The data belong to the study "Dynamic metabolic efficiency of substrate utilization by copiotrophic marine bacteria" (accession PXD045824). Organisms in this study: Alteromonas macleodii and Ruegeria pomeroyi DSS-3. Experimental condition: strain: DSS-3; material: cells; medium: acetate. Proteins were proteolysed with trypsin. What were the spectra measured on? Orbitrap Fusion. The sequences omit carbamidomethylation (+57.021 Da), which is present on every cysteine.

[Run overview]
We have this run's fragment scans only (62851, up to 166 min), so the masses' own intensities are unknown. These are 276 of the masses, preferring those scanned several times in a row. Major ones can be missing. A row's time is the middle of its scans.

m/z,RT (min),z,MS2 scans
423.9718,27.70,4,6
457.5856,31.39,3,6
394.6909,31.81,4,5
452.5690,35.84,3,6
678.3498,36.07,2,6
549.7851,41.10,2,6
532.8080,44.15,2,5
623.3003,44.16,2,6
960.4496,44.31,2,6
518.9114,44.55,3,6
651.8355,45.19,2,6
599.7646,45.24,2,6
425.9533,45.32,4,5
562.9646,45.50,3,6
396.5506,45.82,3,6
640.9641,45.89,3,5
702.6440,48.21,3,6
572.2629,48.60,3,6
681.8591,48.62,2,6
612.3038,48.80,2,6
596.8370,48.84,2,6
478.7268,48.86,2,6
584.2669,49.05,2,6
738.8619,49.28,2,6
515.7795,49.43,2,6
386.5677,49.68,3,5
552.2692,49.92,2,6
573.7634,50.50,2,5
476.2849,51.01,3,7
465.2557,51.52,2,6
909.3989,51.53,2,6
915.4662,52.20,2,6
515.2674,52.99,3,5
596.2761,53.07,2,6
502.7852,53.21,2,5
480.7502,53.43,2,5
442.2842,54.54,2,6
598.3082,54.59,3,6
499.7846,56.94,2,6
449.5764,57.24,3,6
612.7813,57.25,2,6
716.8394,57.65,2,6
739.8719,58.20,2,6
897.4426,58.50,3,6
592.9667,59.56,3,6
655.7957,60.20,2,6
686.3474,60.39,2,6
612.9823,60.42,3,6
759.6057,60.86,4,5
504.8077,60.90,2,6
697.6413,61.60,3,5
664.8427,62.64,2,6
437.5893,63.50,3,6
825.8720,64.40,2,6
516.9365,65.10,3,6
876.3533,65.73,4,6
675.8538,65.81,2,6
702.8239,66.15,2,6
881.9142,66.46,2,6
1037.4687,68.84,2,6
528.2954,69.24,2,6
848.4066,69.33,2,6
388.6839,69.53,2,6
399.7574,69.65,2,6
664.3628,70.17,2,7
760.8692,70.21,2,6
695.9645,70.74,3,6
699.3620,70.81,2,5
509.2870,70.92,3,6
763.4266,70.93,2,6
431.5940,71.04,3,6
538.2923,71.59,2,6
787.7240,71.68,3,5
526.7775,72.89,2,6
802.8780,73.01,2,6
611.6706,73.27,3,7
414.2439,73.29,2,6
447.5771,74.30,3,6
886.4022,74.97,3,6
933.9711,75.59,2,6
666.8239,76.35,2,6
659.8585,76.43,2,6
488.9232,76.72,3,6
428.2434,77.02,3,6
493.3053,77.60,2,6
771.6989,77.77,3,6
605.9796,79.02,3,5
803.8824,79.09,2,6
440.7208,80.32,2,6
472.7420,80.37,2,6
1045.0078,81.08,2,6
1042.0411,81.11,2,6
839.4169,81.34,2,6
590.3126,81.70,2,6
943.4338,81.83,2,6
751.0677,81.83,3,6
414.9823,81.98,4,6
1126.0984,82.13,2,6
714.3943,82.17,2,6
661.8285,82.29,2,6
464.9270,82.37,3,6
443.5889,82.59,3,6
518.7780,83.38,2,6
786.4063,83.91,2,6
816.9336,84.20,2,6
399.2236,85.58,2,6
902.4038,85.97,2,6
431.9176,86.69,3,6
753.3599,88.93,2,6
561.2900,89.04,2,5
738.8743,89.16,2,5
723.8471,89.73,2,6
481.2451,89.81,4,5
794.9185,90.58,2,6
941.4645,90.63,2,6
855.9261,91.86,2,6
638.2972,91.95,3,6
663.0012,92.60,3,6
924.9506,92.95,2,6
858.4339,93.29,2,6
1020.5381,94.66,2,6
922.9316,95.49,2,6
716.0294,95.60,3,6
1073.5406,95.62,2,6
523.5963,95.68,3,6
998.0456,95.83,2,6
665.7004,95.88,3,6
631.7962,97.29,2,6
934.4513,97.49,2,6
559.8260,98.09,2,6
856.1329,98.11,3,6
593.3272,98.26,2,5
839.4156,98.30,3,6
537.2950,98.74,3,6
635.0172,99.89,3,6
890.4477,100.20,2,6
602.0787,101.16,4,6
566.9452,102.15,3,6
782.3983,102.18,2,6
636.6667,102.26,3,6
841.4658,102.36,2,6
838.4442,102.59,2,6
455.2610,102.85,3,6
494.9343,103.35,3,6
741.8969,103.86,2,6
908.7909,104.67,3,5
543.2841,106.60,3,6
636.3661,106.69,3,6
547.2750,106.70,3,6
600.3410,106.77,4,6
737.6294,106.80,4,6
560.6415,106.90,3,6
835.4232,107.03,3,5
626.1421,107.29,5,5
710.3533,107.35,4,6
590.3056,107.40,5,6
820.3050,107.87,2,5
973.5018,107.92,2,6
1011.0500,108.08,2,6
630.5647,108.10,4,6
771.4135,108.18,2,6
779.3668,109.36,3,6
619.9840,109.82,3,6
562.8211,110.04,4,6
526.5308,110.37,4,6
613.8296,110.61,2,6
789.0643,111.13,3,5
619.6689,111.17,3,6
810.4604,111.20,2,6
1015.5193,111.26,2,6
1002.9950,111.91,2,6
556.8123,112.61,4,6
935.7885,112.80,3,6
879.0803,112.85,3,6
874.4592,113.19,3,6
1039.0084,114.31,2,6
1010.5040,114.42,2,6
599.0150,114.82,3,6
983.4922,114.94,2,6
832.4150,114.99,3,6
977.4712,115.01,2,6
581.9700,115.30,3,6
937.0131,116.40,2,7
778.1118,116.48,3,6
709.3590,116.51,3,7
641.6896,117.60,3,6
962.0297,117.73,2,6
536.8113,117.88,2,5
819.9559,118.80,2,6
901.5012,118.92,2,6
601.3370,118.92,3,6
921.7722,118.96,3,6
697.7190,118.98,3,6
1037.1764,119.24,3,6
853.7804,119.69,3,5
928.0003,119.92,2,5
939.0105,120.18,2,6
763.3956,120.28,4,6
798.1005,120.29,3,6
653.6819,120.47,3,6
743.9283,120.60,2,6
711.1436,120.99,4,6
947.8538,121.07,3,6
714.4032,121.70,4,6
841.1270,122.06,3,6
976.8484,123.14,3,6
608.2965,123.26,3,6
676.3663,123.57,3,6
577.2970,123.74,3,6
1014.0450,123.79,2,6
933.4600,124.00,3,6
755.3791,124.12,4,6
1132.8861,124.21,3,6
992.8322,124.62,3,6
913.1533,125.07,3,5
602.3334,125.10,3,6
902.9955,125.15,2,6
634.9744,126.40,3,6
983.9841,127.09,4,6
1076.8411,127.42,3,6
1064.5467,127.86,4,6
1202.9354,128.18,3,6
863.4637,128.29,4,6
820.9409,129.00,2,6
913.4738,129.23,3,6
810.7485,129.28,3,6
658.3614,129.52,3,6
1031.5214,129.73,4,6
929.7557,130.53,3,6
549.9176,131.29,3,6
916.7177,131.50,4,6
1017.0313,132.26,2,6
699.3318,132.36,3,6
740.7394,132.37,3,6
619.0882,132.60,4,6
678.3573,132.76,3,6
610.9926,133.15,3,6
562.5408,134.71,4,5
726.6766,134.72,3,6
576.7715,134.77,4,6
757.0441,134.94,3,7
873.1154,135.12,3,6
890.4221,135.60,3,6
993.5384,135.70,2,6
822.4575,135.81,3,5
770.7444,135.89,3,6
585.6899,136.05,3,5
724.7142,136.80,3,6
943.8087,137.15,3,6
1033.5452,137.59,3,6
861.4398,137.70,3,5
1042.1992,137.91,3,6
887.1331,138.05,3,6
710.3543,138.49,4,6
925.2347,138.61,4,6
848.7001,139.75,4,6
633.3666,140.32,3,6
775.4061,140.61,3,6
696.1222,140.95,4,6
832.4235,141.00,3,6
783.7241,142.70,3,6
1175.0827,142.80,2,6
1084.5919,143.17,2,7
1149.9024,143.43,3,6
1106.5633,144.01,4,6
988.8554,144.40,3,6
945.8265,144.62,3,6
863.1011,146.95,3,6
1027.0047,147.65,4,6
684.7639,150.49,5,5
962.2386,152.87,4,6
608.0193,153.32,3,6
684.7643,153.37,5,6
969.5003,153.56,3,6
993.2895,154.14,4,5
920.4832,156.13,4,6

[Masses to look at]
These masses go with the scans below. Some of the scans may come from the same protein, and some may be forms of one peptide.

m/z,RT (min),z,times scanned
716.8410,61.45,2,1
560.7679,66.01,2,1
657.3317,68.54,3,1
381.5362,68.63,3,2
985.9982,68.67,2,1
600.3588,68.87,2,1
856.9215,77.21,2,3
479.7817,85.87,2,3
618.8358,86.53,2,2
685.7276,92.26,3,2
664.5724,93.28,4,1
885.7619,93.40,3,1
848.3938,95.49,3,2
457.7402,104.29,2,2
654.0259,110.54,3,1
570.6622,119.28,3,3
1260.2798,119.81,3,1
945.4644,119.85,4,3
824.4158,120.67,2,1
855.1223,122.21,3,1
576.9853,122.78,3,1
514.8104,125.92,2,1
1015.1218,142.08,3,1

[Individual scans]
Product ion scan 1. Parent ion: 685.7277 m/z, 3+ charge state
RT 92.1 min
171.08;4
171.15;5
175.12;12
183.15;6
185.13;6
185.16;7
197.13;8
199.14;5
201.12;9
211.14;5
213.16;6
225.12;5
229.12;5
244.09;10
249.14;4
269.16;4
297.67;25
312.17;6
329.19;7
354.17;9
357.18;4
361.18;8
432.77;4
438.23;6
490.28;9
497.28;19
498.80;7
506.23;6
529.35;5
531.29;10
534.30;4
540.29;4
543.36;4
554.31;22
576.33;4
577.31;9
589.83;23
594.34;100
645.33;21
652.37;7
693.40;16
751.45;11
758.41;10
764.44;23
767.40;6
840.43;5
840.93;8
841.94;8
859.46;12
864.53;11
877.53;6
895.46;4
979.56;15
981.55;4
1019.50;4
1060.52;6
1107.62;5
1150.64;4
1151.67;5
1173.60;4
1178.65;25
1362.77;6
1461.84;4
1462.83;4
Peaks accounted for: {"y(1) +R": 175.12, "y(3) +PG": 329.19, "y(5) +PA": 497.28, "y(5)^2+": 249.14, "y(6) +P": 594.34, "y(6)^2+": 297.67, "y(7) +V": 693.40, "y(8) +A": 764.44, "y(9) +I": 877.53, "b(2) +VL": 213.16, "b(6)": 652.37, "b(7) +V": 751.45, "b(8) +L": 864.53, "b(8)^2+": 432.77, "b(9) +D": 979.56, "b(9)^2+": 490.28, "b(10) +Q": 1107.62, "b(10)^2+": 554.31, "b(11) +A": 1178.65, "b(11)^2+": 589.83, "b(13) +IA": 1362.77, "b(14) +V": 1461.84, "y(3)-NH3": 312.17, "y(6)-NH3": 577.31, "a(2)": 185.16, "int. LA": 185.13, "int. VP": 197.13, "int. LD-CO": 201.12, "int. LD": 229.12, "int. DQ": 244.09, "int. LDQ": 357.18}
Candidate: VLARPDVLDQAIAVPPAPGR
Reliability: high, 99%

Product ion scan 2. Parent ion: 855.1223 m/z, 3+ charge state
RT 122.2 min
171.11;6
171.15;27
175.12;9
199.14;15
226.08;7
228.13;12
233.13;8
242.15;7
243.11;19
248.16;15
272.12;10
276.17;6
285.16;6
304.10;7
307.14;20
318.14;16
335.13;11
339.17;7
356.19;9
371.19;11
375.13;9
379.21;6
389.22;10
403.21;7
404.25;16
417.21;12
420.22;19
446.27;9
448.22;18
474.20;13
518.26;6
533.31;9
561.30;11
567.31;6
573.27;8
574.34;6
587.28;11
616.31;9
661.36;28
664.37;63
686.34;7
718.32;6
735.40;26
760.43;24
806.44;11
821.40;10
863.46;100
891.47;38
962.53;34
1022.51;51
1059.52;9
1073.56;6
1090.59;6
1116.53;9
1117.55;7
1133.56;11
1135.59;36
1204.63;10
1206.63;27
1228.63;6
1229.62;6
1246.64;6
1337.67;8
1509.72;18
Peaks accounted for: {"y(2) +TK": 248.16, "y(4) +GV": 404.25, "y(5) +Y": 567.31, "y(6) +P": 664.37, "y(7) +A": 735.40, "y(8) +A": 806.44, "y(9) +G": 863.46, "y(10) +V": 962.53, "y(11) +Q": 1090.59, "y(12) +N": 1204.63, "b(4)": 335.13, "b(5) +L": 448.22, "b(6) +L": 561.30, "b(13)": 1133.56, "b(14) +L": 1246.64, "y(11)-NH3": 1073.56, "b(13)-NH3": 1116.53, "b(14)-H2O": 1228.63, "b(14)-NH3": 1229.62, "a(4)": 307.14, "a(5)": 420.22, "a(6)": 533.31, "int. VGA": 228.13, "int. AGL": 242.15, "int. QVG": 285.16, "int. PYG": 318.14, "int. LNQ": 356.19, "int. PYGV": 417.21, "int. PYGVT": 518.26}
Candidate: GGGYLLNTASAAGLLNQVGAAPYGVTK
Reliability: high, 99%
Apparently also in the isolation window: VVGDMALMMVSQGLTR (2+, m/z 854.43): y(1) 175.12, b(2) 199.14, y(2) 276.17, b(4) 371.19, y(4) 446.27, b(6) 573.27, y(6) 661.36, y(7) 760.43, y(8) 891.47, y(9) 1022.51, y(10) 1135.59, y(11) 1206.63, y(12) 1337.67, y(14) 1509.72

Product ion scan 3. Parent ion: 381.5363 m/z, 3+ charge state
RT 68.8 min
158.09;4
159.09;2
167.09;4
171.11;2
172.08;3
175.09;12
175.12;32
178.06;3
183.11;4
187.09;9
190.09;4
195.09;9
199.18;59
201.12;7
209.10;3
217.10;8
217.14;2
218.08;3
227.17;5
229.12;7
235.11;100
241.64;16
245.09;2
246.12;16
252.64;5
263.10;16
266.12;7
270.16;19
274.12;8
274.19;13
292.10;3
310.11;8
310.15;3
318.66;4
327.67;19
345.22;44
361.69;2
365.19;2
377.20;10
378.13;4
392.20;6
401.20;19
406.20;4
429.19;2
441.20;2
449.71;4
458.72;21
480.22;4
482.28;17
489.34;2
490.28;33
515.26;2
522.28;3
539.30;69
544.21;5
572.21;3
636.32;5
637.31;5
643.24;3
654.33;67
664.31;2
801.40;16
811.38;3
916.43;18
Peaks accounted for: {"y(1) +R": 175.12, "y(2) +V": 274.19, "y(3) +A": 345.22, "y(4) +H": 482.28, "y(4)^2+": 241.64, "y(5) +G": 539.30, "y(5)^2+": 270.16, "y(6) +D": 654.33, "y(6)^2+": 327.67, "y(7) +F": 801.40, "y(7)^2+": 401.20, "y(8) +D": 916.43, "y(8)^2+": 458.72, "y(9)^2+ +I": 515.26, "b(2) +LI": 227.17, "y(1)-NH3": 158.09, "y(5)-NH3": 522.28, "y(6)-H2O": 636.32, "y(6)-NH3": 637.31, "y(6)-H2O^2+": 318.66, "y(7)-H2O^2+": 392.20, "y(8)-H2O^2+": 449.71, "a(2)": 199.18, "int. GH-CO": 167.09, "int. AV": 171.11, "int. GH": 195.09, "int. ID-CO": 201.12, "int. HA": 209.10, "int. ID": 229.12, "int. DF-CO": 235.11, "int. DF": 263.10, "int. GHA": 266.12, "int. DGH": 310.11, "int. GHAV": 365.19, "int. DFD": 378.13}
Candidate: LIDFDGHAVR
Reliability: high, 99%

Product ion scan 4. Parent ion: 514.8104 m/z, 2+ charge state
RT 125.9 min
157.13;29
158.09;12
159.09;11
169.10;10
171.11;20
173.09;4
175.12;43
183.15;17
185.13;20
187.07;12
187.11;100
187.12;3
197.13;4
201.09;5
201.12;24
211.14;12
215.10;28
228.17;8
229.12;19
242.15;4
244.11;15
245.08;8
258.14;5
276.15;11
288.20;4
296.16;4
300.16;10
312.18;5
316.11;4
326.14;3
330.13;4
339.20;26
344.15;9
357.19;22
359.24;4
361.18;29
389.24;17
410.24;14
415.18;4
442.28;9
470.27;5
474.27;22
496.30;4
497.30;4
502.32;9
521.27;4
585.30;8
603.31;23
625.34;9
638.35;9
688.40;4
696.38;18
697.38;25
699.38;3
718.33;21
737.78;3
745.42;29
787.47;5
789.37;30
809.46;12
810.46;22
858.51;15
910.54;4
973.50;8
Peaks accounted for: {"y(2) +EK": 276.15, "y(3) +L": 389.24, "y(4) +I": 502.32, "y(5) +W": 688.40, "y(6) +G": 745.42, "y(7) +L": 858.51, "b(2) +GI": 171.11, "y(2)-H2O": 258.14, "immonium W": 159.09}
Candidate: GILGWILEK
Reliability: fairly high, 90%
Apparently also in the isolation window: VEPLQALADELGER (3+, m/z 513.94): y(1) 175.12, b(2) 229.12, y(3) 361.18, y(4) 474.27, y(5) 603.31, b(6) 638.35, y(6) 718.33, y(7) 789.37, y(9) 973.50

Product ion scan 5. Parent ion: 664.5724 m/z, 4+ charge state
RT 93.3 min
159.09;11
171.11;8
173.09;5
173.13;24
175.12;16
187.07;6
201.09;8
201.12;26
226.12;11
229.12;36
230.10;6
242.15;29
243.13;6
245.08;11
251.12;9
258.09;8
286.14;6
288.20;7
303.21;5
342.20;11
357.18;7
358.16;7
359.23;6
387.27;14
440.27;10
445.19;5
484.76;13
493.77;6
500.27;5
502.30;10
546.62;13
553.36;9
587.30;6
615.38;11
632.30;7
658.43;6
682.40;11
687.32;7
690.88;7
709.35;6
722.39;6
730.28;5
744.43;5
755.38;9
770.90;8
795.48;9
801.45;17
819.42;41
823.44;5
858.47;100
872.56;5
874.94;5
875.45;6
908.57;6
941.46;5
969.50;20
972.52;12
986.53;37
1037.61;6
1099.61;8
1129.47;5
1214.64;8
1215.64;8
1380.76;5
Peaks accounted for: {"y(2) +RK": 303.21, "y(3) +H": 440.27, "y(4) +I": 553.36, "y(5) +E": 682.40, "y(6) +L": 795.48, "y(7) +L": 908.57, "y(8) +E": 1037.61, "y(11) +SQQ": 1380.76, "y(11)^2+": 690.88, "y(12)^2+ +C": 770.90, "y(13)^2+ +P": 819.42, "y(13)^3+": 546.62, "b(2) +SL": 201.12, "b(4) +DE": 445.19, "b(6) +LE": 687.32, "y(14)-H2O^2+": 874.94, "a(2)": 173.13, "int. LDE": 358.16, "int. PCSQQE": 730.28, "y(14)-H2O^2+ isotope": 875.45}
Candidate: SLDELEMAEPCSQQELLEIHRK
Reliability: high, 99%

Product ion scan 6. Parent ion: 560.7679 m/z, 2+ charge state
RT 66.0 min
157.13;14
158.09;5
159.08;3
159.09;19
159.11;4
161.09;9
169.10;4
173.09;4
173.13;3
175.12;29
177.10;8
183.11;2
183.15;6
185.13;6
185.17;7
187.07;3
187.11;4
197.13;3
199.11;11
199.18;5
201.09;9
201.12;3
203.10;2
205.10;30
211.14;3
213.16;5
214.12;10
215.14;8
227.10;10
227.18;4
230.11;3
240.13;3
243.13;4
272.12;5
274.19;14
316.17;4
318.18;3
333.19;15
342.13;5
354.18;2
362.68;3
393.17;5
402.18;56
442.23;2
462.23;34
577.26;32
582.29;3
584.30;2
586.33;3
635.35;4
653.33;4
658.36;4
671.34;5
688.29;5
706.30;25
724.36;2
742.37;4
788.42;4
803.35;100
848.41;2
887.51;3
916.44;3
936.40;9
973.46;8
Peaks accounted for: {"y(1) +R": 175.12, "y(4) +GTE": 462.23, "y(5) +D": 577.26, "y(6) +E": 706.30, "y(7) +P": 803.35, "y(7)^2+": 402.18, "y(8) +L": 916.44, "y(9) +G": 973.46, "b(2) +FG": 205.10, "b(3) +L": 318.18, "y(1)-NH3": 158.09, "y(6)-H2O": 688.29, "y(7)-H2O^2+": 393.17, "a(2)": 177.10, "int. GT": 159.08, "int. LP-CO": 183.15, "int. PE-CO": 199.11, "int. LP": 211.14, "int. PE": 227.10, "int. PED": 342.13}
Candidate: FGLPEDGTER
Reliability: high, 99%

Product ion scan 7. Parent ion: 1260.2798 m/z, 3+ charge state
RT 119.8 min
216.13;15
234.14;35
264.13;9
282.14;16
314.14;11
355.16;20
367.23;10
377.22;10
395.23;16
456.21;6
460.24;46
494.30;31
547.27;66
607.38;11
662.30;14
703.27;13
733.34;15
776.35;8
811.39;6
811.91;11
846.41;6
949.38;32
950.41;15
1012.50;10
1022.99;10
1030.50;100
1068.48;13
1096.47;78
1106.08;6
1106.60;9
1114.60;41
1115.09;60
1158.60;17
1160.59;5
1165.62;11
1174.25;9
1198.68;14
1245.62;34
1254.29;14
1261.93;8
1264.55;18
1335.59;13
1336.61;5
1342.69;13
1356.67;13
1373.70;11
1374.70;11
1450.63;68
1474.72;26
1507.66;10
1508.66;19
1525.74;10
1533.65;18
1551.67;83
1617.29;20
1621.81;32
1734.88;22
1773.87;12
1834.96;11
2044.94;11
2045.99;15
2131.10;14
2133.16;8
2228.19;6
Peaks accounted for: {"y(2) +SK": 234.14, "y(4) +PE": 460.24, "y(5) +S": 547.27, "y(6) +D": 662.30, "y(7) +A": 733.34, "y(8) +L": 846.41, "y(10) +PS": 1030.50, "y(11) +K": 1158.60, "y(12) +S": 1245.62, "y(13) +Q": 1373.70, "y(14) +T": 1474.72, "y(15) +F": 1621.81, "y(15)^2+": 811.39, "y(16) +L": 1734.88, "y(20)": 2131.10, "y(21) +P": 2228.19, "y(21)^2+": 1114.60, "b(7)": 703.27, "b(9) +FV": 949.38, "b(10) +F": 1096.47, "b(12) +PA": 1264.55, "b(13) +A": 1335.59, "b(14) +D": 1450.63, "b(15) +T": 1551.67, "b(15)^2+": 776.35, "b(20)": 2044.94, "b(20)^2+": 1022.99, "y(2)-H2O": 216.13, "y(10)-H2O": 1012.50, "y(13)-NH3": 1356.67, "y(21)-NH3^2+": 1106.08, "b(15)-H2O": 1533.65, "prec-H2O^3+": 1254.29, "int. PPS-H2O": 264.13, "int. PPS": 282.14, "int. DTP": 314.14, "int. PAAD": 355.16, "int. PPSL": 395.23, "int. PAADT": 456.21, "int. PPSLV": 494.30, "int. PPSLVL": 607.38, "y(21)^2+ isotope": 1115.09, "y(13) isotope": 1374.70}
Candidate: GSDGDRDFVFPAADTPPSLVLFTQSKPSLADSPESK
Reliability: high, 99%

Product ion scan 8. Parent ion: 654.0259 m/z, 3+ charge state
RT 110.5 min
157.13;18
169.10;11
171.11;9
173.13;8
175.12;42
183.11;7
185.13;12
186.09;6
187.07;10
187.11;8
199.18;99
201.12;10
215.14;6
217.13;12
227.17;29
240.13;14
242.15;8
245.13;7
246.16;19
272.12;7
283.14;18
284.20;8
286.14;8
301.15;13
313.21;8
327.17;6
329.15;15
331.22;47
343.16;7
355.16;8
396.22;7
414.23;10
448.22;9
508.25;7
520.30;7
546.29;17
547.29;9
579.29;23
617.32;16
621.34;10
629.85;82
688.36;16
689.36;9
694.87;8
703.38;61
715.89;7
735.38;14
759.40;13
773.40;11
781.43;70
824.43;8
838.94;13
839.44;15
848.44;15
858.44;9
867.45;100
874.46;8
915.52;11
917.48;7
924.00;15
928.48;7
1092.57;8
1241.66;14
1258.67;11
Peaks accounted for: {"y(1) +R": 175.12, "y(2) +R": 331.22, "y(11)^2+": 629.85, "y(12)^2+ +F": 703.38, "y(14)^2+ +GV": 781.43, "y(15)^2+ +D": 838.94, "y(16)^2+ +G": 867.45, "y(17)^2+ +L": 924.00, "b(2) +LL": 227.17, "b(3) +G": 284.20, "y(2)-H2O": 313.21, "y(11)-NH3": 1241.66, "y(11)-NH3^2+": 621.34, "y(12)-NH3^2+": 694.87, "y(16)-H2O^2+": 858.44, "a(2)": 199.18, "int. PA": 169.10, "int. LG": 171.11, "int. FP-CO": 217.13, "int. PAA": 240.13, "int. FP": 245.13, "int. DGV": 272.12, "int. LGD": 286.14, "int. PAAS": 327.17, "int. GDGV": 329.15, "int. LGDG": 343.16, "y(15)^2+ isotope": 839.44}
Candidate: LLGDGVFPAASPLYLDRR
Reliability: fairly high, 90%
Apparently also in the isolation window: ALGDVTVLAAGASAAAAGEAAAK (3+, m/z 652.68): b(2) 185.13, b(3) 242.15, y(6) 546.29, y(7) 617.32, y(8) 688.36, y(9) 759.40

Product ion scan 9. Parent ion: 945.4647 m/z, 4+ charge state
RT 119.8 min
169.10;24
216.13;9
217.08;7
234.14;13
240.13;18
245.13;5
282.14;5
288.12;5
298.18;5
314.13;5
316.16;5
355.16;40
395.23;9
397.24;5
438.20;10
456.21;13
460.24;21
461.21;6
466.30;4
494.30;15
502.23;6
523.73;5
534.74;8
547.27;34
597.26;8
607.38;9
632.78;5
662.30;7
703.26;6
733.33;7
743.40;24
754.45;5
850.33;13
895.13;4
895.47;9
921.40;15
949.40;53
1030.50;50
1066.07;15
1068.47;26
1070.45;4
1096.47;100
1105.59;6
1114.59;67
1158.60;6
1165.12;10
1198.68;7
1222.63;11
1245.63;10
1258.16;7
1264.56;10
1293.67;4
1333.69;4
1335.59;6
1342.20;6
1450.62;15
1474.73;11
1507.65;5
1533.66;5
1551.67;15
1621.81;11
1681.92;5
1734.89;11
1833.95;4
The same neutral mass as scan 7, in a different charge state and at about the same time. Shared peaks include that scan's y(7), y(10), y(11), y(12), y(14), y(15), y(16) and y(21)^2+.
Peaks accounted for: {"y(2) +SK": 234.14, "y(4) +PE": 460.24, "y(5) +S": 547.27, "y(6) +D": 662.30, "y(7) +A": 733.33, "y(10) +PSL": 1030.50, "y(11) +K": 1158.60, "y(12) +S": 1245.63, "y(14) +TQ": 1474.73, "y(15) +F": 1621.81, "y(16) +L": 1734.89, "y(17) +V": 1833.95, "y(20)^2+ +PSL": 1066.07, "y(21)^2+ +P": 1114.59, "y(21)^3+": 743.40, "y(22)^2+ +T": 1165.12, "y(23)^2+ +D": 1222.63, "y(24)^2+ +A": 1258.16, "y(25)^2+ +A": 1293.67, "y(26)^2+ +P": 1342.20, "y(26)^3+": 895.13, "b(7)": 703.26, "b(8) +F": 850.33, "b(9) +V": 949.40, "b(10) +F": 1096.47, "b(11)^2+ +P": 597.26, "b(12) +A": 1264.56, "b(12)^2+": 632.78, "b(13) +A": 1335.59, "b(14) +D": 1450.62, "b(15) +T": 1551.67, "y(2)-H2O": 216.13, "y(21)-H2O^2+": 1105.59, "y(26)-NH3^2+": 1333.69, "b(15)-H2O": 1533.66, "a(9)": 921.40, "a(10)": 1068.47, "int. PA": 169.10, "int. DT": 217.08, "int. PAA": 240.13, "int. FP": 245.13, "int. PPS": 282.14, "int. ADT": 288.12, "int. PSL": 298.18, "int. DTP": 314.13, "int. FPA": 316.16, "int. PAAD": 355.16, "int. PPSL": 395.23, "int. PSLV": 397.24, "int. PAADT": 456.21, "int. PPSLV": 494.30, "int. PPSLVL": 607.38, "y(26)^3+ isotope": 895.47}
Candidate: GSDGDRDFVFPAADTPPSLVLFTQSKPSLADSPESK
Reliability: high, 99%

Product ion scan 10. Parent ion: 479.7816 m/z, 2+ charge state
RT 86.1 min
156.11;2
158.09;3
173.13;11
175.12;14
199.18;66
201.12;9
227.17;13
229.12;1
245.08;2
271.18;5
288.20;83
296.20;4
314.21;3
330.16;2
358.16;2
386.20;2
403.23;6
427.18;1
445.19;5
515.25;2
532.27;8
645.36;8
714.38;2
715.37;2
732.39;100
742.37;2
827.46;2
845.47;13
Peaks accounted for: {"y(1) +R": 175.12, "y(2) +I": 288.20, "y(3) +D": 403.23, "y(4) +E": 532.27, "y(5) +I": 645.36, "y(6) +S": 732.39, "y(7) +I": 845.47, "b(2) +II": 227.17, "b(3) +S": 314.21, "y(1)-NH3": 158.09, "y(2)-NH3": 271.18, "y(3)-NH3": 386.20, "y(4)-NH3": 515.25, "y(6)-H2O": 714.38, "y(6)-NH3": 715.37, "y(7)-H2O": 827.46, "b(3)-H2O": 296.20, "a(2)": 199.18, "int. IS-CO": 173.13, "int. IS": 201.12, "int. DI": 229.12, "int. ED": 245.08, "int. SIE": 330.16, "int. IED": 358.16, "int. SIED": 445.19}
Candidate: IISIEDIR
Reliability: high, 99%

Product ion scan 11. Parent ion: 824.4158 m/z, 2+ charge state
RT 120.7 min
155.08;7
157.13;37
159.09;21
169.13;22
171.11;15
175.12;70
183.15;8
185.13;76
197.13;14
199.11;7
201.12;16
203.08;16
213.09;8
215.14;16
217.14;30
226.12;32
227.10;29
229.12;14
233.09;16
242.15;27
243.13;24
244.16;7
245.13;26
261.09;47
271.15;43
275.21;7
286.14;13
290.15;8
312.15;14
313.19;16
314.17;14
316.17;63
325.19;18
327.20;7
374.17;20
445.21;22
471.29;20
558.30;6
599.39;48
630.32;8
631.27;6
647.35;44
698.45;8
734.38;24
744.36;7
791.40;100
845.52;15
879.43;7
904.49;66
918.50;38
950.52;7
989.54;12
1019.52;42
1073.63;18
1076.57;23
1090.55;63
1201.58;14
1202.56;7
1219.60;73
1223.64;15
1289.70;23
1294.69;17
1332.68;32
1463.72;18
Peaks accounted for: {"y(1) +R": 175.12, "y(2) +D": 290.15, "y(5) +PLF": 647.35, "y(6) +S": 734.38, "y(7) +G": 791.40, "y(8) +L": 904.49, "y(9) +D": 1019.52, "y(10) +A": 1090.55, "y(11) +E": 1219.60, "y(12) +L": 1332.68, "y(13) +M": 1463.72, "b(2) +IA": 185.13, "b(3) +M": 316.17, "b(5) +LE": 558.30, "b(7) +AD": 744.36, "y(5)-NH3": 630.32, "y(11)-H2O": 1201.58, "y(11)-NH3": 1202.56, "a(2)": 157.13, "int. LG": 171.11, "int. DL-CO": 201.12, "int. AM": 203.08, "int. LE-CO": 215.14, "int. ML-CO": 217.14, "int. DL": 229.12, "int. LE": 243.13, "int. ML": 245.13, "int. DLG": 286.14, "int. LEA": 314.17, "int. MLE": 374.17, "int. AMLE": 445.21}
Candidate: IAMLEADLGSPLFDR
Reliability: fairly high, 90%

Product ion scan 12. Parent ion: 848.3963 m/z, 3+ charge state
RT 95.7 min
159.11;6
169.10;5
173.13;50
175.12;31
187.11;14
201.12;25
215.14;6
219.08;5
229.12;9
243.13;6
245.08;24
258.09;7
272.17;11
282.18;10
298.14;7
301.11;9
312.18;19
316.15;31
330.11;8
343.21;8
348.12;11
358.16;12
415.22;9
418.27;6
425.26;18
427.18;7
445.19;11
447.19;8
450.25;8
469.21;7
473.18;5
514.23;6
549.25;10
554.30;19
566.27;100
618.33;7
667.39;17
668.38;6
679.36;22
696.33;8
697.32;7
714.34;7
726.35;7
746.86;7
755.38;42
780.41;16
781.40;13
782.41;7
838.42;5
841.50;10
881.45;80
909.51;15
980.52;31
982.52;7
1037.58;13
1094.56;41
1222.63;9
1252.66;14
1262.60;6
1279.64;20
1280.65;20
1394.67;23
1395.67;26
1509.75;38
Peaks accounted for: {"y(1) +R": 175.12, "y(2) +H": 312.18, "y(3) +I": 425.26, "y(4) +E": 554.30, "y(5) +L": 667.39, "y(7) +EL": 909.51, "y(8) +Q": 1037.58, "y(10) +SQ": 1252.66, "y(12) +PC": 1509.75, "y(12)^2+": 755.38, "b(2) +SL": 201.12, "b(3) +D": 316.15, "b(4) +E": 445.19, "y(11)-NH3": 1395.67, "y(12)-NH3^2+": 746.86, "b(3)-H2O": 298.14, "b(4)-H2O": 427.18, "a(2)": 173.13, "int. EM[Oxidation]A-H2O": 330.11, "int. EM[Oxidation]A": 348.12, "int. LDE": 358.16, "int. PCSQ": 473.18}
Candidate: SLDELEM[Oxidation]AEPCSQQELLEIHR
Reliability: high, 99%
Apparently also in the isolation window: VSIDGQNVTTLPMYR (2+, m/z 847.43): b(2) 187.11, b(4) 415.22, y(4) 566.27, y(5) 679.36, b(7) 714.34, y(6) 780.41, y(7) 881.45, y(8) 980.52, y(9) 1094.56, y(10) 1222.63, y(11) 1279.64, y(12) 1394.67

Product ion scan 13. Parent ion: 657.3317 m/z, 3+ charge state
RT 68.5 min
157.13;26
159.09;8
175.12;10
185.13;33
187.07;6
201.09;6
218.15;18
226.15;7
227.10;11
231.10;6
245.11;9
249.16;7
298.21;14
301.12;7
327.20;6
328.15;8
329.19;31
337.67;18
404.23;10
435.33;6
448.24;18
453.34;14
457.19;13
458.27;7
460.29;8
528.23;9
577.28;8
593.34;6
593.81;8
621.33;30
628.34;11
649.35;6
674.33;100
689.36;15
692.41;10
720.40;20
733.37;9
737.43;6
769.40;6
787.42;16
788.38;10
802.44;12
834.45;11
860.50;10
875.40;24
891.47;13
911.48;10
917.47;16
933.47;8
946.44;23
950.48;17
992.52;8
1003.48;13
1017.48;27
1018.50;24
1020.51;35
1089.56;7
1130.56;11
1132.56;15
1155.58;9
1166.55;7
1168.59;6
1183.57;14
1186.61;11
Peaks accounted for: {"y(2) +AK": 218.15, "y(4) +TE": 448.24, "y(5) +E": 577.28, "y(6) +P": 674.33, "y(6)^2+": 337.67, "y(7) +L": 787.42, "y(8) +Y": 950.48, "b(4)": 458.27, "b(5) +Y": 621.33, "b(6) +V": 720.40, "b(7) +N": 834.45, "b(8) +G": 891.47, "b(9) +E": 1020.51, "b(10) +Y": 1183.57, "b(9)-NH3": 1003.48, "b(10)-NH3": 1166.55, "a(5)": 593.34, "a(6)": 692.41, "a(9)": 992.52, "a(10)": 1155.58, "int. NGE": 301.12, "int. PET": 328.15, "int. PETE": 457.19, "int. PETEA": 528.23}
Candidate: TRTVYVNGEYLPETEAK
Reliability: high, 99%
Apparently also in the isolation window: AIIAASCGLEPGR (2+, m/z 657.84): y(1) 175.12, b(2) 185.13, b(3) 298.21, y(3) 329.19, y(6) 628.34, y(8) 875.40, y(9) 946.44, y(10) 1017.48, y(11) 1130.56

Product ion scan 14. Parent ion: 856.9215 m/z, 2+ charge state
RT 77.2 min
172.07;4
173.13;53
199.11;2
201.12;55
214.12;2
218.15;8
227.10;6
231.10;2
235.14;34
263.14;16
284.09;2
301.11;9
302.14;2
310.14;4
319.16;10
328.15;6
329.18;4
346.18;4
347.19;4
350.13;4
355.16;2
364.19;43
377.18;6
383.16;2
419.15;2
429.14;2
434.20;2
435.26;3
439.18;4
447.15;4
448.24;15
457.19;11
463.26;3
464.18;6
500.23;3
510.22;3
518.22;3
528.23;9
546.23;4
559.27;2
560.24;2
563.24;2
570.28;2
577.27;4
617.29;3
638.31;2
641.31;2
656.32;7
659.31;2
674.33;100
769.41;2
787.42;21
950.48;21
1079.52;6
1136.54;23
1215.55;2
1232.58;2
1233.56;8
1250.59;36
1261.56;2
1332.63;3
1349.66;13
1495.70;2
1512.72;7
Against scan 13, the neutral mass is about 257.14 Da lighter. Recurring here: that scan's y(2), y(4), y(6), y(7) and y(8). Shifted by that mass: scan 13's b(4) to 201.12 (b(2) here), b(5) to 364.19 (b(3) here).
Peaks accounted for: {"y(2) +AK": 218.15, "y(3) +E": 347.19, "y(4) +T": 448.24, "y(6) +PE": 674.33, "y(7) +L": 787.42, "y(8) +Y": 950.48, "y(9) +E": 1079.52, "y(11) +NG": 1250.59, "y(12) +V": 1349.66, "y(13) +Y": 1512.72, "b(2) +TV": 201.12, "b(3) +Y": 364.19, "b(13)": 1495.70, "y(3)-H2O": 329.18, "y(5)-H2O": 559.27, "y(6)-H2O": 656.32, "y(7)-H2O": 769.41, "y(11)-H2O": 1232.58, "y(11)-NH3": 1233.56, "y(12)-NH3": 1332.63, "b(3)-H2O": 346.18, "b(6)-NH3": 617.29, "a(2)": 173.13, "int. NG": 172.07, "int. PE-CO": 199.11, "int. VN": 214.12, "int. PE": 227.10, "int. ET": 231.10, "int. VY-CO": 235.14, "int. VY": 263.14, "int. NGE": 301.11, "int. TEA": 302.14, "int. PET-H2O": 310.14, "int. PET": 328.15, "int. GEY": 350.13, "int. YVN": 377.18, "int. YVNG": 434.20, "int. PETE": 457.19, "int. NGEY": 464.18, "int. PETEA": 528.23}
Candidate: TVYVNGEYLPETEAK
Reliability: high, 99%

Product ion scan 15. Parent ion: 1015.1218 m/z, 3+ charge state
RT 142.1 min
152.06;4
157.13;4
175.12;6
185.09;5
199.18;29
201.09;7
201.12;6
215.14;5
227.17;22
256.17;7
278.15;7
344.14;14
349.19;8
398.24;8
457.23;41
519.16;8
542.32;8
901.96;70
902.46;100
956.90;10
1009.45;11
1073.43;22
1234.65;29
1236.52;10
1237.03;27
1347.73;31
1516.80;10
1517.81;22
Peaks accounted for: -
Candidate: no peptide assigned

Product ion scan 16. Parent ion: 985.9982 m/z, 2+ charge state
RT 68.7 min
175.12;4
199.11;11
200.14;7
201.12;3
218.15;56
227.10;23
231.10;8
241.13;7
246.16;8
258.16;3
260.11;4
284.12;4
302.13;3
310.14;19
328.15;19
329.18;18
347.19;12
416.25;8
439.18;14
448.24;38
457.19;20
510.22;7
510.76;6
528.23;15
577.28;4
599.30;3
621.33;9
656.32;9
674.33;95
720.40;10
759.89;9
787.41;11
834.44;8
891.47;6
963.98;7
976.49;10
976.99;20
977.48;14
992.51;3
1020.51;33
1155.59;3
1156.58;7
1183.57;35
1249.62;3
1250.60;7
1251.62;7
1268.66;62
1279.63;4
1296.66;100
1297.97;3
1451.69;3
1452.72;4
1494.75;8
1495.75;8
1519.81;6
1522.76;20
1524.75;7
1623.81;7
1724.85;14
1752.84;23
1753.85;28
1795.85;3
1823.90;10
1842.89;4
Peaks accounted for: {"y(2) +AK": 218.15, "y(3) +E": 347.19, "y(4) +T": 448.24, "y(5) +E": 577.28, "y(6) +P": 674.33, "y(7) +L": 787.41, "y(11)": 1250.60, "b(2) +TR": 258.16, "b(5) +TVY": 621.33, "b(6) +V": 720.40, "b(7) +N": 834.44, "b(8) +G": 891.47, "b(9) +E": 1020.51, "b(9)^2+": 510.76, "b(10) +Y": 1183.57, "b(11) +L": 1296.66, "b(13) +PE": 1522.76, "b(14) +T": 1623.81, "b(15) +E": 1752.84, "y(2)-H2O": 200.14, "y(2)-NH3": 201.12, "y(3)-H2O": 329.18, "y(6)-H2O": 656.32, "b(2)-NH3": 241.13, "b(11)-NH3": 1279.63, "a(9)": 992.51, "a(11)": 1268.66, "a(13)": 1494.75, "a(15)": 1724.85, "prec-H2O^2+": 976.49, "prec-NH3^2+": 976.99, "int. PE-CO": 199.11, "int. PE": 227.10, "int. ET": 231.10, "int. TEA-H2O": 284.12, "int. TEA": 302.13, "int. PET-H2O": 310.14, "int. PET": 328.15, "int. PETE": 457.19, "int. PETEA": 528.23, "a(13) isotope": 1495.75, "b(15) isotope": 1753.85}
Candidate: TRTVYVNGEYLPETEAK selected as M+1
Reliability: high, 99%

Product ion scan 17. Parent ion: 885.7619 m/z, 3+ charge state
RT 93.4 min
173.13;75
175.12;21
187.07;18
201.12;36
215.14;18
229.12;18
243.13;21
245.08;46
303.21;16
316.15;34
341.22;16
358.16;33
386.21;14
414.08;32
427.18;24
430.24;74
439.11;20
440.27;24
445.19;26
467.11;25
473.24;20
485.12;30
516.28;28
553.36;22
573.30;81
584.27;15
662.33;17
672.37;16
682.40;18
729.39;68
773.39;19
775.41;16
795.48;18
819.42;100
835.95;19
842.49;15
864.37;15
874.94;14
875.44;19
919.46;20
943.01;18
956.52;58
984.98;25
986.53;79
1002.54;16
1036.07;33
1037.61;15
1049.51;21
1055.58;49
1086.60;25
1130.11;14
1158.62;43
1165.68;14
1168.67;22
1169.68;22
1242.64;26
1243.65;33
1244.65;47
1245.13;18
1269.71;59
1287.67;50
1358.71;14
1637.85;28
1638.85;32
Same neutral mass as scan 5, in a different charge state and at about the same time. Shared peaks include scan 5's b(4), y(2), y(3), y(4), y(5), y(6), y(8) and y(13)^2+.
Peaks accounted for: {"y(2) +RK": 303.21, "y(3) +H": 440.27, "y(4) +I": 553.36, "y(5) +E": 682.40, "y(6) +L": 795.48, "y(8) +EL": 1037.61, "y(9) +Q": 1165.68, "y(13)": 1637.85, "y(13)^2+": 819.42, "y(15)^2+ +AE": 919.46, "y(16)^2+ +M": 984.98, "y(17)^2+ +E": 1049.51, "b(2) +SL": 201.12, "b(3) +D": 316.15, "b(4) +E": 445.19, "y(14)-H2O^2+": 874.94, "b(4)-H2O": 427.18, "a(2)": 173.13, "int. LDE": 358.16, "y(14)-H2O^2+ isotope": 875.44, "y(13) isotope": 1638.85}
Candidate: SLDELEMAEPCSQQELLEIHRK
Reliability: high, 99%

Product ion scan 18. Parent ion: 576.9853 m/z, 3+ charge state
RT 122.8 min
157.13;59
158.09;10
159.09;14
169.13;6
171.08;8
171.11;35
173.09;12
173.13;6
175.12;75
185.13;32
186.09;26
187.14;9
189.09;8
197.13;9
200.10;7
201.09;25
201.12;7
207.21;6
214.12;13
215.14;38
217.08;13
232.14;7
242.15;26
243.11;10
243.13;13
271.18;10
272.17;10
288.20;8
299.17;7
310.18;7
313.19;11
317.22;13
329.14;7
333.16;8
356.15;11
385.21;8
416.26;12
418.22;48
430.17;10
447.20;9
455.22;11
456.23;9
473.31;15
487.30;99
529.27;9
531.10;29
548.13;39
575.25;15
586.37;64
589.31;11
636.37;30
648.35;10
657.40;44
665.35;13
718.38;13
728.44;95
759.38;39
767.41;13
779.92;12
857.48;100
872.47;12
Peaks accounted for: {"y(1) +R": 175.12, "y(2) +I": 288.20, "y(3) +Q": 416.26, "y(4) +A": 487.30, "y(5) +V": 586.37, "y(6) +A": 657.40, "y(7) +A": 728.44, "y(8) +E": 857.48, "b(2) +AL": 185.13, "b(3) +Q": 313.19, "b(8)": 759.38, "b(9) +I": 872.47, "y(1)-NH3": 158.09, "y(2)-NH3": 271.18, "a(2)": 157.13, "int. AV": 171.11, "int. EA-CO": 173.09, "int. QG": 186.09, "int. AQ": 200.10, "int. EA": 201.09, "int. IE-CO": 215.14, "int. LQ": 242.15, "int. QGG": 243.11, "int. IE": 243.13, "int. LQG": 299.17, "int. FGQ": 333.16, "int. IEAA": 385.21}
Candidate: ALQGGFGQIEAAVAQIR
Reliability: high, 99%

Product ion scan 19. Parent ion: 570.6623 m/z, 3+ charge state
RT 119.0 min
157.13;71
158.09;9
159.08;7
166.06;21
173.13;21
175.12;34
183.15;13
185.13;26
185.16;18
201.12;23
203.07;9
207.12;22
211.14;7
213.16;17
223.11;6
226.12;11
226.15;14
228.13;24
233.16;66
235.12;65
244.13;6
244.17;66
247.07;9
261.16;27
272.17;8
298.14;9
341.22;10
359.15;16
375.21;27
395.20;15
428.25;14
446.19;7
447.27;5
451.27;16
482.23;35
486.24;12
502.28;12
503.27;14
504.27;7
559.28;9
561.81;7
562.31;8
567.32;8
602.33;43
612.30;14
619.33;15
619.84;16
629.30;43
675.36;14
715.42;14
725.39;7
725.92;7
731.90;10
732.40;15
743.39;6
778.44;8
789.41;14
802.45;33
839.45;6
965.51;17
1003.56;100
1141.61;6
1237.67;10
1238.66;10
Peaks accounted for: {"y(1) +R": 175.12, "y(3) +YI": 451.27, "y(6) +VLD": 778.44, "y(8) +PQ": 1003.56, "y(8)^2+": 502.28, "y(10) +PH": 1237.67, "y(10)^2+": 619.33, "b(2) +FL": 261.16, "y(1)-NH3": 158.09, "y(9)-H2O^2+": 561.81, "a(2)": 233.16, "int. QVL": 341.22, "int. VLPH": 447.27, "y(9)-H2O^2+ isotope": 562.31, "y(10)^2+ isotope": 619.84, "y(10) isotope": 1238.66}
Candidate: FLVLPHPQVLDYIR
Reliability: fairly high, 90%
Apparently also in the isolation window: ALSGVDSLYSIVQMPK (3+, m/z 569.97): b(2) 185.13, y(2) 244.17, y(3) 375.21, b(5) 428.25, y(5) 602.33, y(6) 715.42, b(8) 743.39, y(7) 802.45, y(8) 965.51

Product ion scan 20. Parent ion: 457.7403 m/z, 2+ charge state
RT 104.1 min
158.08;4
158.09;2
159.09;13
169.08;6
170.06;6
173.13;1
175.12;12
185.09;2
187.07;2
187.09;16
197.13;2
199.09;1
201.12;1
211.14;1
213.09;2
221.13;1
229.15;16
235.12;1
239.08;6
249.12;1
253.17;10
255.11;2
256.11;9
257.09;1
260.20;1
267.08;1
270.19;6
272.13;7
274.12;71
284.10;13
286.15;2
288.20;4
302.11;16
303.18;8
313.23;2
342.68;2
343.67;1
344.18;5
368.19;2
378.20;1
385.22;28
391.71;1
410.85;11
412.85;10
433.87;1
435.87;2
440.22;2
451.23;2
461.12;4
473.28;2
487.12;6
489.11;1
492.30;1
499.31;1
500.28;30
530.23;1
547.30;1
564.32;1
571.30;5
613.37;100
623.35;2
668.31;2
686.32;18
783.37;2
Peaks accounted for: {"y(2) +PL": 229.15, "y(3) +D": 344.18, "y(4) +R": 500.28, "y(5) +L": 613.37, "b(2) +DW": 302.11, "b(4) +LR": 571.30, "b(4)^2+": 286.15, "b(5) +D": 686.32, "b(5)^2+": 343.67, "b(6) +P": 783.37, "y(2)-H2O": 211.14, "y(6)-NH3^2+": 391.71, "b(2)-H2O": 284.10, "b(5)-H2O": 668.31, "a(2)": 274.12, "int. DP-CO": 185.09, "int. DP": 213.09, "int. LR": 270.19, "int. RD": 272.13, "int. LRD": 385.22, "immonium W": 159.09}
Candidate: DWLRDPL
Reliability: high, 99%

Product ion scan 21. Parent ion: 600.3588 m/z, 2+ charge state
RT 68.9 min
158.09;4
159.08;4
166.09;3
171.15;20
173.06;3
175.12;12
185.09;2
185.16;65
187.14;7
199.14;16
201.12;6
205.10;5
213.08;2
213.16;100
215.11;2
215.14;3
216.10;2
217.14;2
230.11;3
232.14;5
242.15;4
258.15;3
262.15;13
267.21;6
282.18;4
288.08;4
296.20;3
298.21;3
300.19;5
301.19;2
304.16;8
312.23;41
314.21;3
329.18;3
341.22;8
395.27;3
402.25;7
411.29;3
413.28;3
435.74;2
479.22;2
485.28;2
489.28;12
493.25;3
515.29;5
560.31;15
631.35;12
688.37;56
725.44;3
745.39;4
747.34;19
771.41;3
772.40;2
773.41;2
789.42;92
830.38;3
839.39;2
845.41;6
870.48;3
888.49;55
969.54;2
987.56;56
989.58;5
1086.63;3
Peaks accounted for: {"y(1) +R": 175.12, "y(2) +G": 232.14, "y(4) +GI": 402.25, "y(5) +S": 489.28, "y(6) +A": 560.31, "y(7) +A": 631.35, "y(8) +G": 688.37, "y(9) +T": 789.42, "y(10) +V": 888.49, "y(11) +V": 987.56, "y(12) +V": 1086.63, "b(2) +IV": 213.16, "b(3) +V": 312.23, "b(4) +V": 411.29, "y(1)-NH3": 158.09, "y(2)-NH3": 215.11, "y(9)-H2O": 771.41, "y(9)-NH3": 772.40, "y(10)-H2O": 870.48, "y(10)-H2O^2+": 435.74, "y(11)-H2O": 969.54, "y(11)-H2O^2+": 485.28, "a(2)": 185.16, "int. TG": 159.08, "int. VV-CO": 171.15, "int. VV": 199.14, "int. VT": 201.12, "int. ASG": 216.10, "int. TGA": 230.11, "int. VTG": 258.15, "int. VVT-H2O": 282.18, "int. VVV": 298.21, "int. VVT": 300.19, "int. VTGA": 329.18}
Candidate: IVVVTGAASGIGR
Reliability: high, 99%

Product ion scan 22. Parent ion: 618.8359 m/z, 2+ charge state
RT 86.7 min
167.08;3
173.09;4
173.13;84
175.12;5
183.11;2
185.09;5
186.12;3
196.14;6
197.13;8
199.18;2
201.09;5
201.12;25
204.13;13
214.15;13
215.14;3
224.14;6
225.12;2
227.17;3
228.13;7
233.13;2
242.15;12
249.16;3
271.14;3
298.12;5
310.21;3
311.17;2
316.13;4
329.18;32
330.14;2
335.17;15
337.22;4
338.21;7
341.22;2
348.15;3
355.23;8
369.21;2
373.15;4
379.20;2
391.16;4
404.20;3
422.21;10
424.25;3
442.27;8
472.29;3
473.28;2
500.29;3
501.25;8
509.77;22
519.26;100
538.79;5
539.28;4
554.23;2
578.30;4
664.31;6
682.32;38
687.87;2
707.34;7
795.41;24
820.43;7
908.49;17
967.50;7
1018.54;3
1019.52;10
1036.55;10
Peaks accounted for: {"y(2) +GK": 204.13, "y(3) +M": 335.17, "y(4) +S": 422.21, "y(5) +P": 519.26, "y(6) +Y": 682.32, "y(7) +L": 795.41, "y(8) +L": 908.49, "y(9) +Q": 1036.55, "b(2) +TV": 201.12, "b(3) +Q": 329.18, "b(4) +L": 442.27, "y(2)-H2O": 186.12, "y(4)-H2O": 404.20, "y(5)-H2O": 501.25, "y(6)-H2O": 664.31, "y(9)-H2O": 1018.54, "y(9)-NH3": 1019.52, "y(9)-H2O^2+": 509.77, "b(2)-H2O": 183.11, "b(3)-H2O": 311.17, "b(4)-H2O": 424.25, "a(2)": 173.13, "int. PS-H2O": 167.08, "int. PS": 185.09, "int. LL-CO": 199.18, "int. QL-CO": 214.15, "int. LL": 227.17, "int. VQ": 228.13, "int. QL": 242.15, "int. PSM-H2O": 298.12, "int. PSM": 316.13, "int. YPS-H2O": 330.14, "int. VQL": 341.22, "int. YPS": 348.15, "int. QLL": 355.23, "int. PSMG": 373.15}
Candidate: TVQLLYPSMGK
Reliability: high, 99%

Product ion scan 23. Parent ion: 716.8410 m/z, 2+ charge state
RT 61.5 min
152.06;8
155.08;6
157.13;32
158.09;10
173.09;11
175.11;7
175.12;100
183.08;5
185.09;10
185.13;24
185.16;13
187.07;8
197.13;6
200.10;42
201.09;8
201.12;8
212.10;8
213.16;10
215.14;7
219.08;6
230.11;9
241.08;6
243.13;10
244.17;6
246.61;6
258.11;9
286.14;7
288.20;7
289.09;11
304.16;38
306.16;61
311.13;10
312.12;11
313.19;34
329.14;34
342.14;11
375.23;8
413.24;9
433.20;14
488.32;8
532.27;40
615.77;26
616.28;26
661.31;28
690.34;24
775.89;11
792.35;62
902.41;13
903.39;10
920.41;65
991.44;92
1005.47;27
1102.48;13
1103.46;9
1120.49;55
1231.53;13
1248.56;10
Peaks accounted for: {"y(1) +R": 175.12, "y(2) +E": 304.16, "y(3) +E": 433.20, "y(4) +V": 532.27, "y(5) +E": 661.31, "y(6) +M": 792.35, "y(7) +Q": 920.41, "y(8) +A": 991.44, "y(9) +E": 1120.49, "b(2) +LA": 185.13, "b(3) +Q": 313.19, "y(1)-NH3": 158.09, "y(7)-NH3": 903.39, "y(9)-H2O": 1102.48, "y(9)-NH3": 1103.46, "y(10)-NH3": 1231.53, "y(10)-H2O^2+": 615.77, "a(2)": 157.13, "int. EA-CO": 173.09, "int. EA-H2O": 183.08, "int. AQ": 200.10, "int. EA": 201.09, "int. QE-CO": 230.11, "int. QE": 258.11, "int. AQE-H2O": 311.13, "int. AQE": 329.14}
Candidate: LAQEAQMEVEER
Reliability: high, 99%

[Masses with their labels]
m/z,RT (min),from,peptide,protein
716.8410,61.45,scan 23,LAQEAQMEVEER,Probable branched-chain-amino-acid aminotransferase (Q5LMF9)
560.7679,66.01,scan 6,FGLPEDGTER,"Transcriptional regulator, LysR family (Q5LW88)"
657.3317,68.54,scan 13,TRTVYVNGEYLPETEAK,Probable branched-chain-amino-acid aminotransferase (Q5LMF9)
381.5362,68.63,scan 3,LIDFDGHAVR,Probable branched-chain-amino-acid aminotransferase (Q5LMF9)
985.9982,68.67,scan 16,TRTVYVNGEYLPETEAK selected as M+1,Probable branched-chain-amino-acid aminotransferase (Q5LMF9)
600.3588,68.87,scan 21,IVVVTGAASGIGR,"Oxidoreductase, short chain dehydrogenase/reductase family (Q5LS13)"
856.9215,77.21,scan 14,TVYVNGEYLPETEAK,Probable branched-chain-amino-acid aminotransferase (Q5LMF9)
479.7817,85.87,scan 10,IISIEDIR,Probable branched-chain-amino-acid aminotransferase (Q5LMF9)
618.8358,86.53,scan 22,TVQLLYPSMGK,Probable branched-chain-amino-acid aminotransferase (Q5LMF9)
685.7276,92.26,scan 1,VLARPDVLDQAIAVPPAPGR,Winged helix-turn-helix domain-containing protein (Q5LM79)
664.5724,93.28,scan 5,SLDELEMAEPCSQQELLEIHRK,Probable branched-chain-amino-acid aminotransferase (Q5LMF9)
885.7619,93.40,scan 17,SLDELEMAEPCSQQELLEIHRK,Probable branched-chain-amino-acid aminotransferase (Q5LMF9)
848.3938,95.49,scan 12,SLDELEM[Oxidation]AEPCSQQELLEIHR,Probable branched-chain-amino-acid aminotransferase (Q5LMF9)
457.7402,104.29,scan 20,DWLRDPL,Winged helix-turn-helix domain-containing protein (Q5LM79)
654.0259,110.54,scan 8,LLGDGVFPAASPLYLDRR,"Transcriptional regulator, LysR family (Q5LW88)"
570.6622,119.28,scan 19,FLVLPHPQVLDYIR,"Oxidoreductase, short chain dehydrogenase/reductase family (Q5LS13)"
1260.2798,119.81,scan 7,GSDGDRDFVFPAADTPPSLVLFTQSKPSLADSPESK,Probable branched-chain-amino-acid aminotransferase (Q5LMF9)
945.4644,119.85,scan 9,GSDGDRDFVFPAADTPPSLVLFTQSKPSLADSPESK,Probable branched-chain-amino-acid aminotransferase (Q5LMF9)
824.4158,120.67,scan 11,IAMLEADLGSPLFDR,"Transcriptional regulator, LysR family (Q5LW88)"
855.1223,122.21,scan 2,GGGYLLNTASAAGLLNQVGAAPYGVTK,"Oxidoreductase, short chain dehydrogenase/reductase family (Q5LS13)"
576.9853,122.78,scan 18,ALQGGFGQIEAAVAQIR,"Transcriptional regulator, LysR family (Q5LW88)"
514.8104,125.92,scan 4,GILGWILEK,"Transcriptional regulator, LysR family (Q5LW88)"
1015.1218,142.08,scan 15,no label,-

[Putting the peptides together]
- Scans 1 and 20: 2 peptides of Winged helix-turn-helix domain-containing protein (SPO3685, Q5LM79). These scans cover residues 271-290 and 398-404 of its 404 residues.
- Scans 2, 19 and 21: 3 peptides of Oxidoreductase, short chain dehydrogenase/reductase family (SPO1957, Q5LS13). These scans cover residues 7-19, 127-153 and 219-232 of its 256 residues.
- Scans 3, 5, 7, 9, 10, 12, 13, 14, 16, 17, 22 and 23: 9 peptides of Probable branched-chain-amino-acid aminotransferase (SPO3604, Q5LMF9). These scans cover residues 2-18, 43-52, 56-77, 96-131, 136-143, 151-161 and 217-228 of its 286 residues.
- Scans 4, 6, 8, 11 and 18: 5 peptides of Transcriptional regulator, LysR family (SPO0454, Q5LW88). These scans cover residues 40-54, 71-87, 144-153, 155-172 and 282-290 of its 293 residues.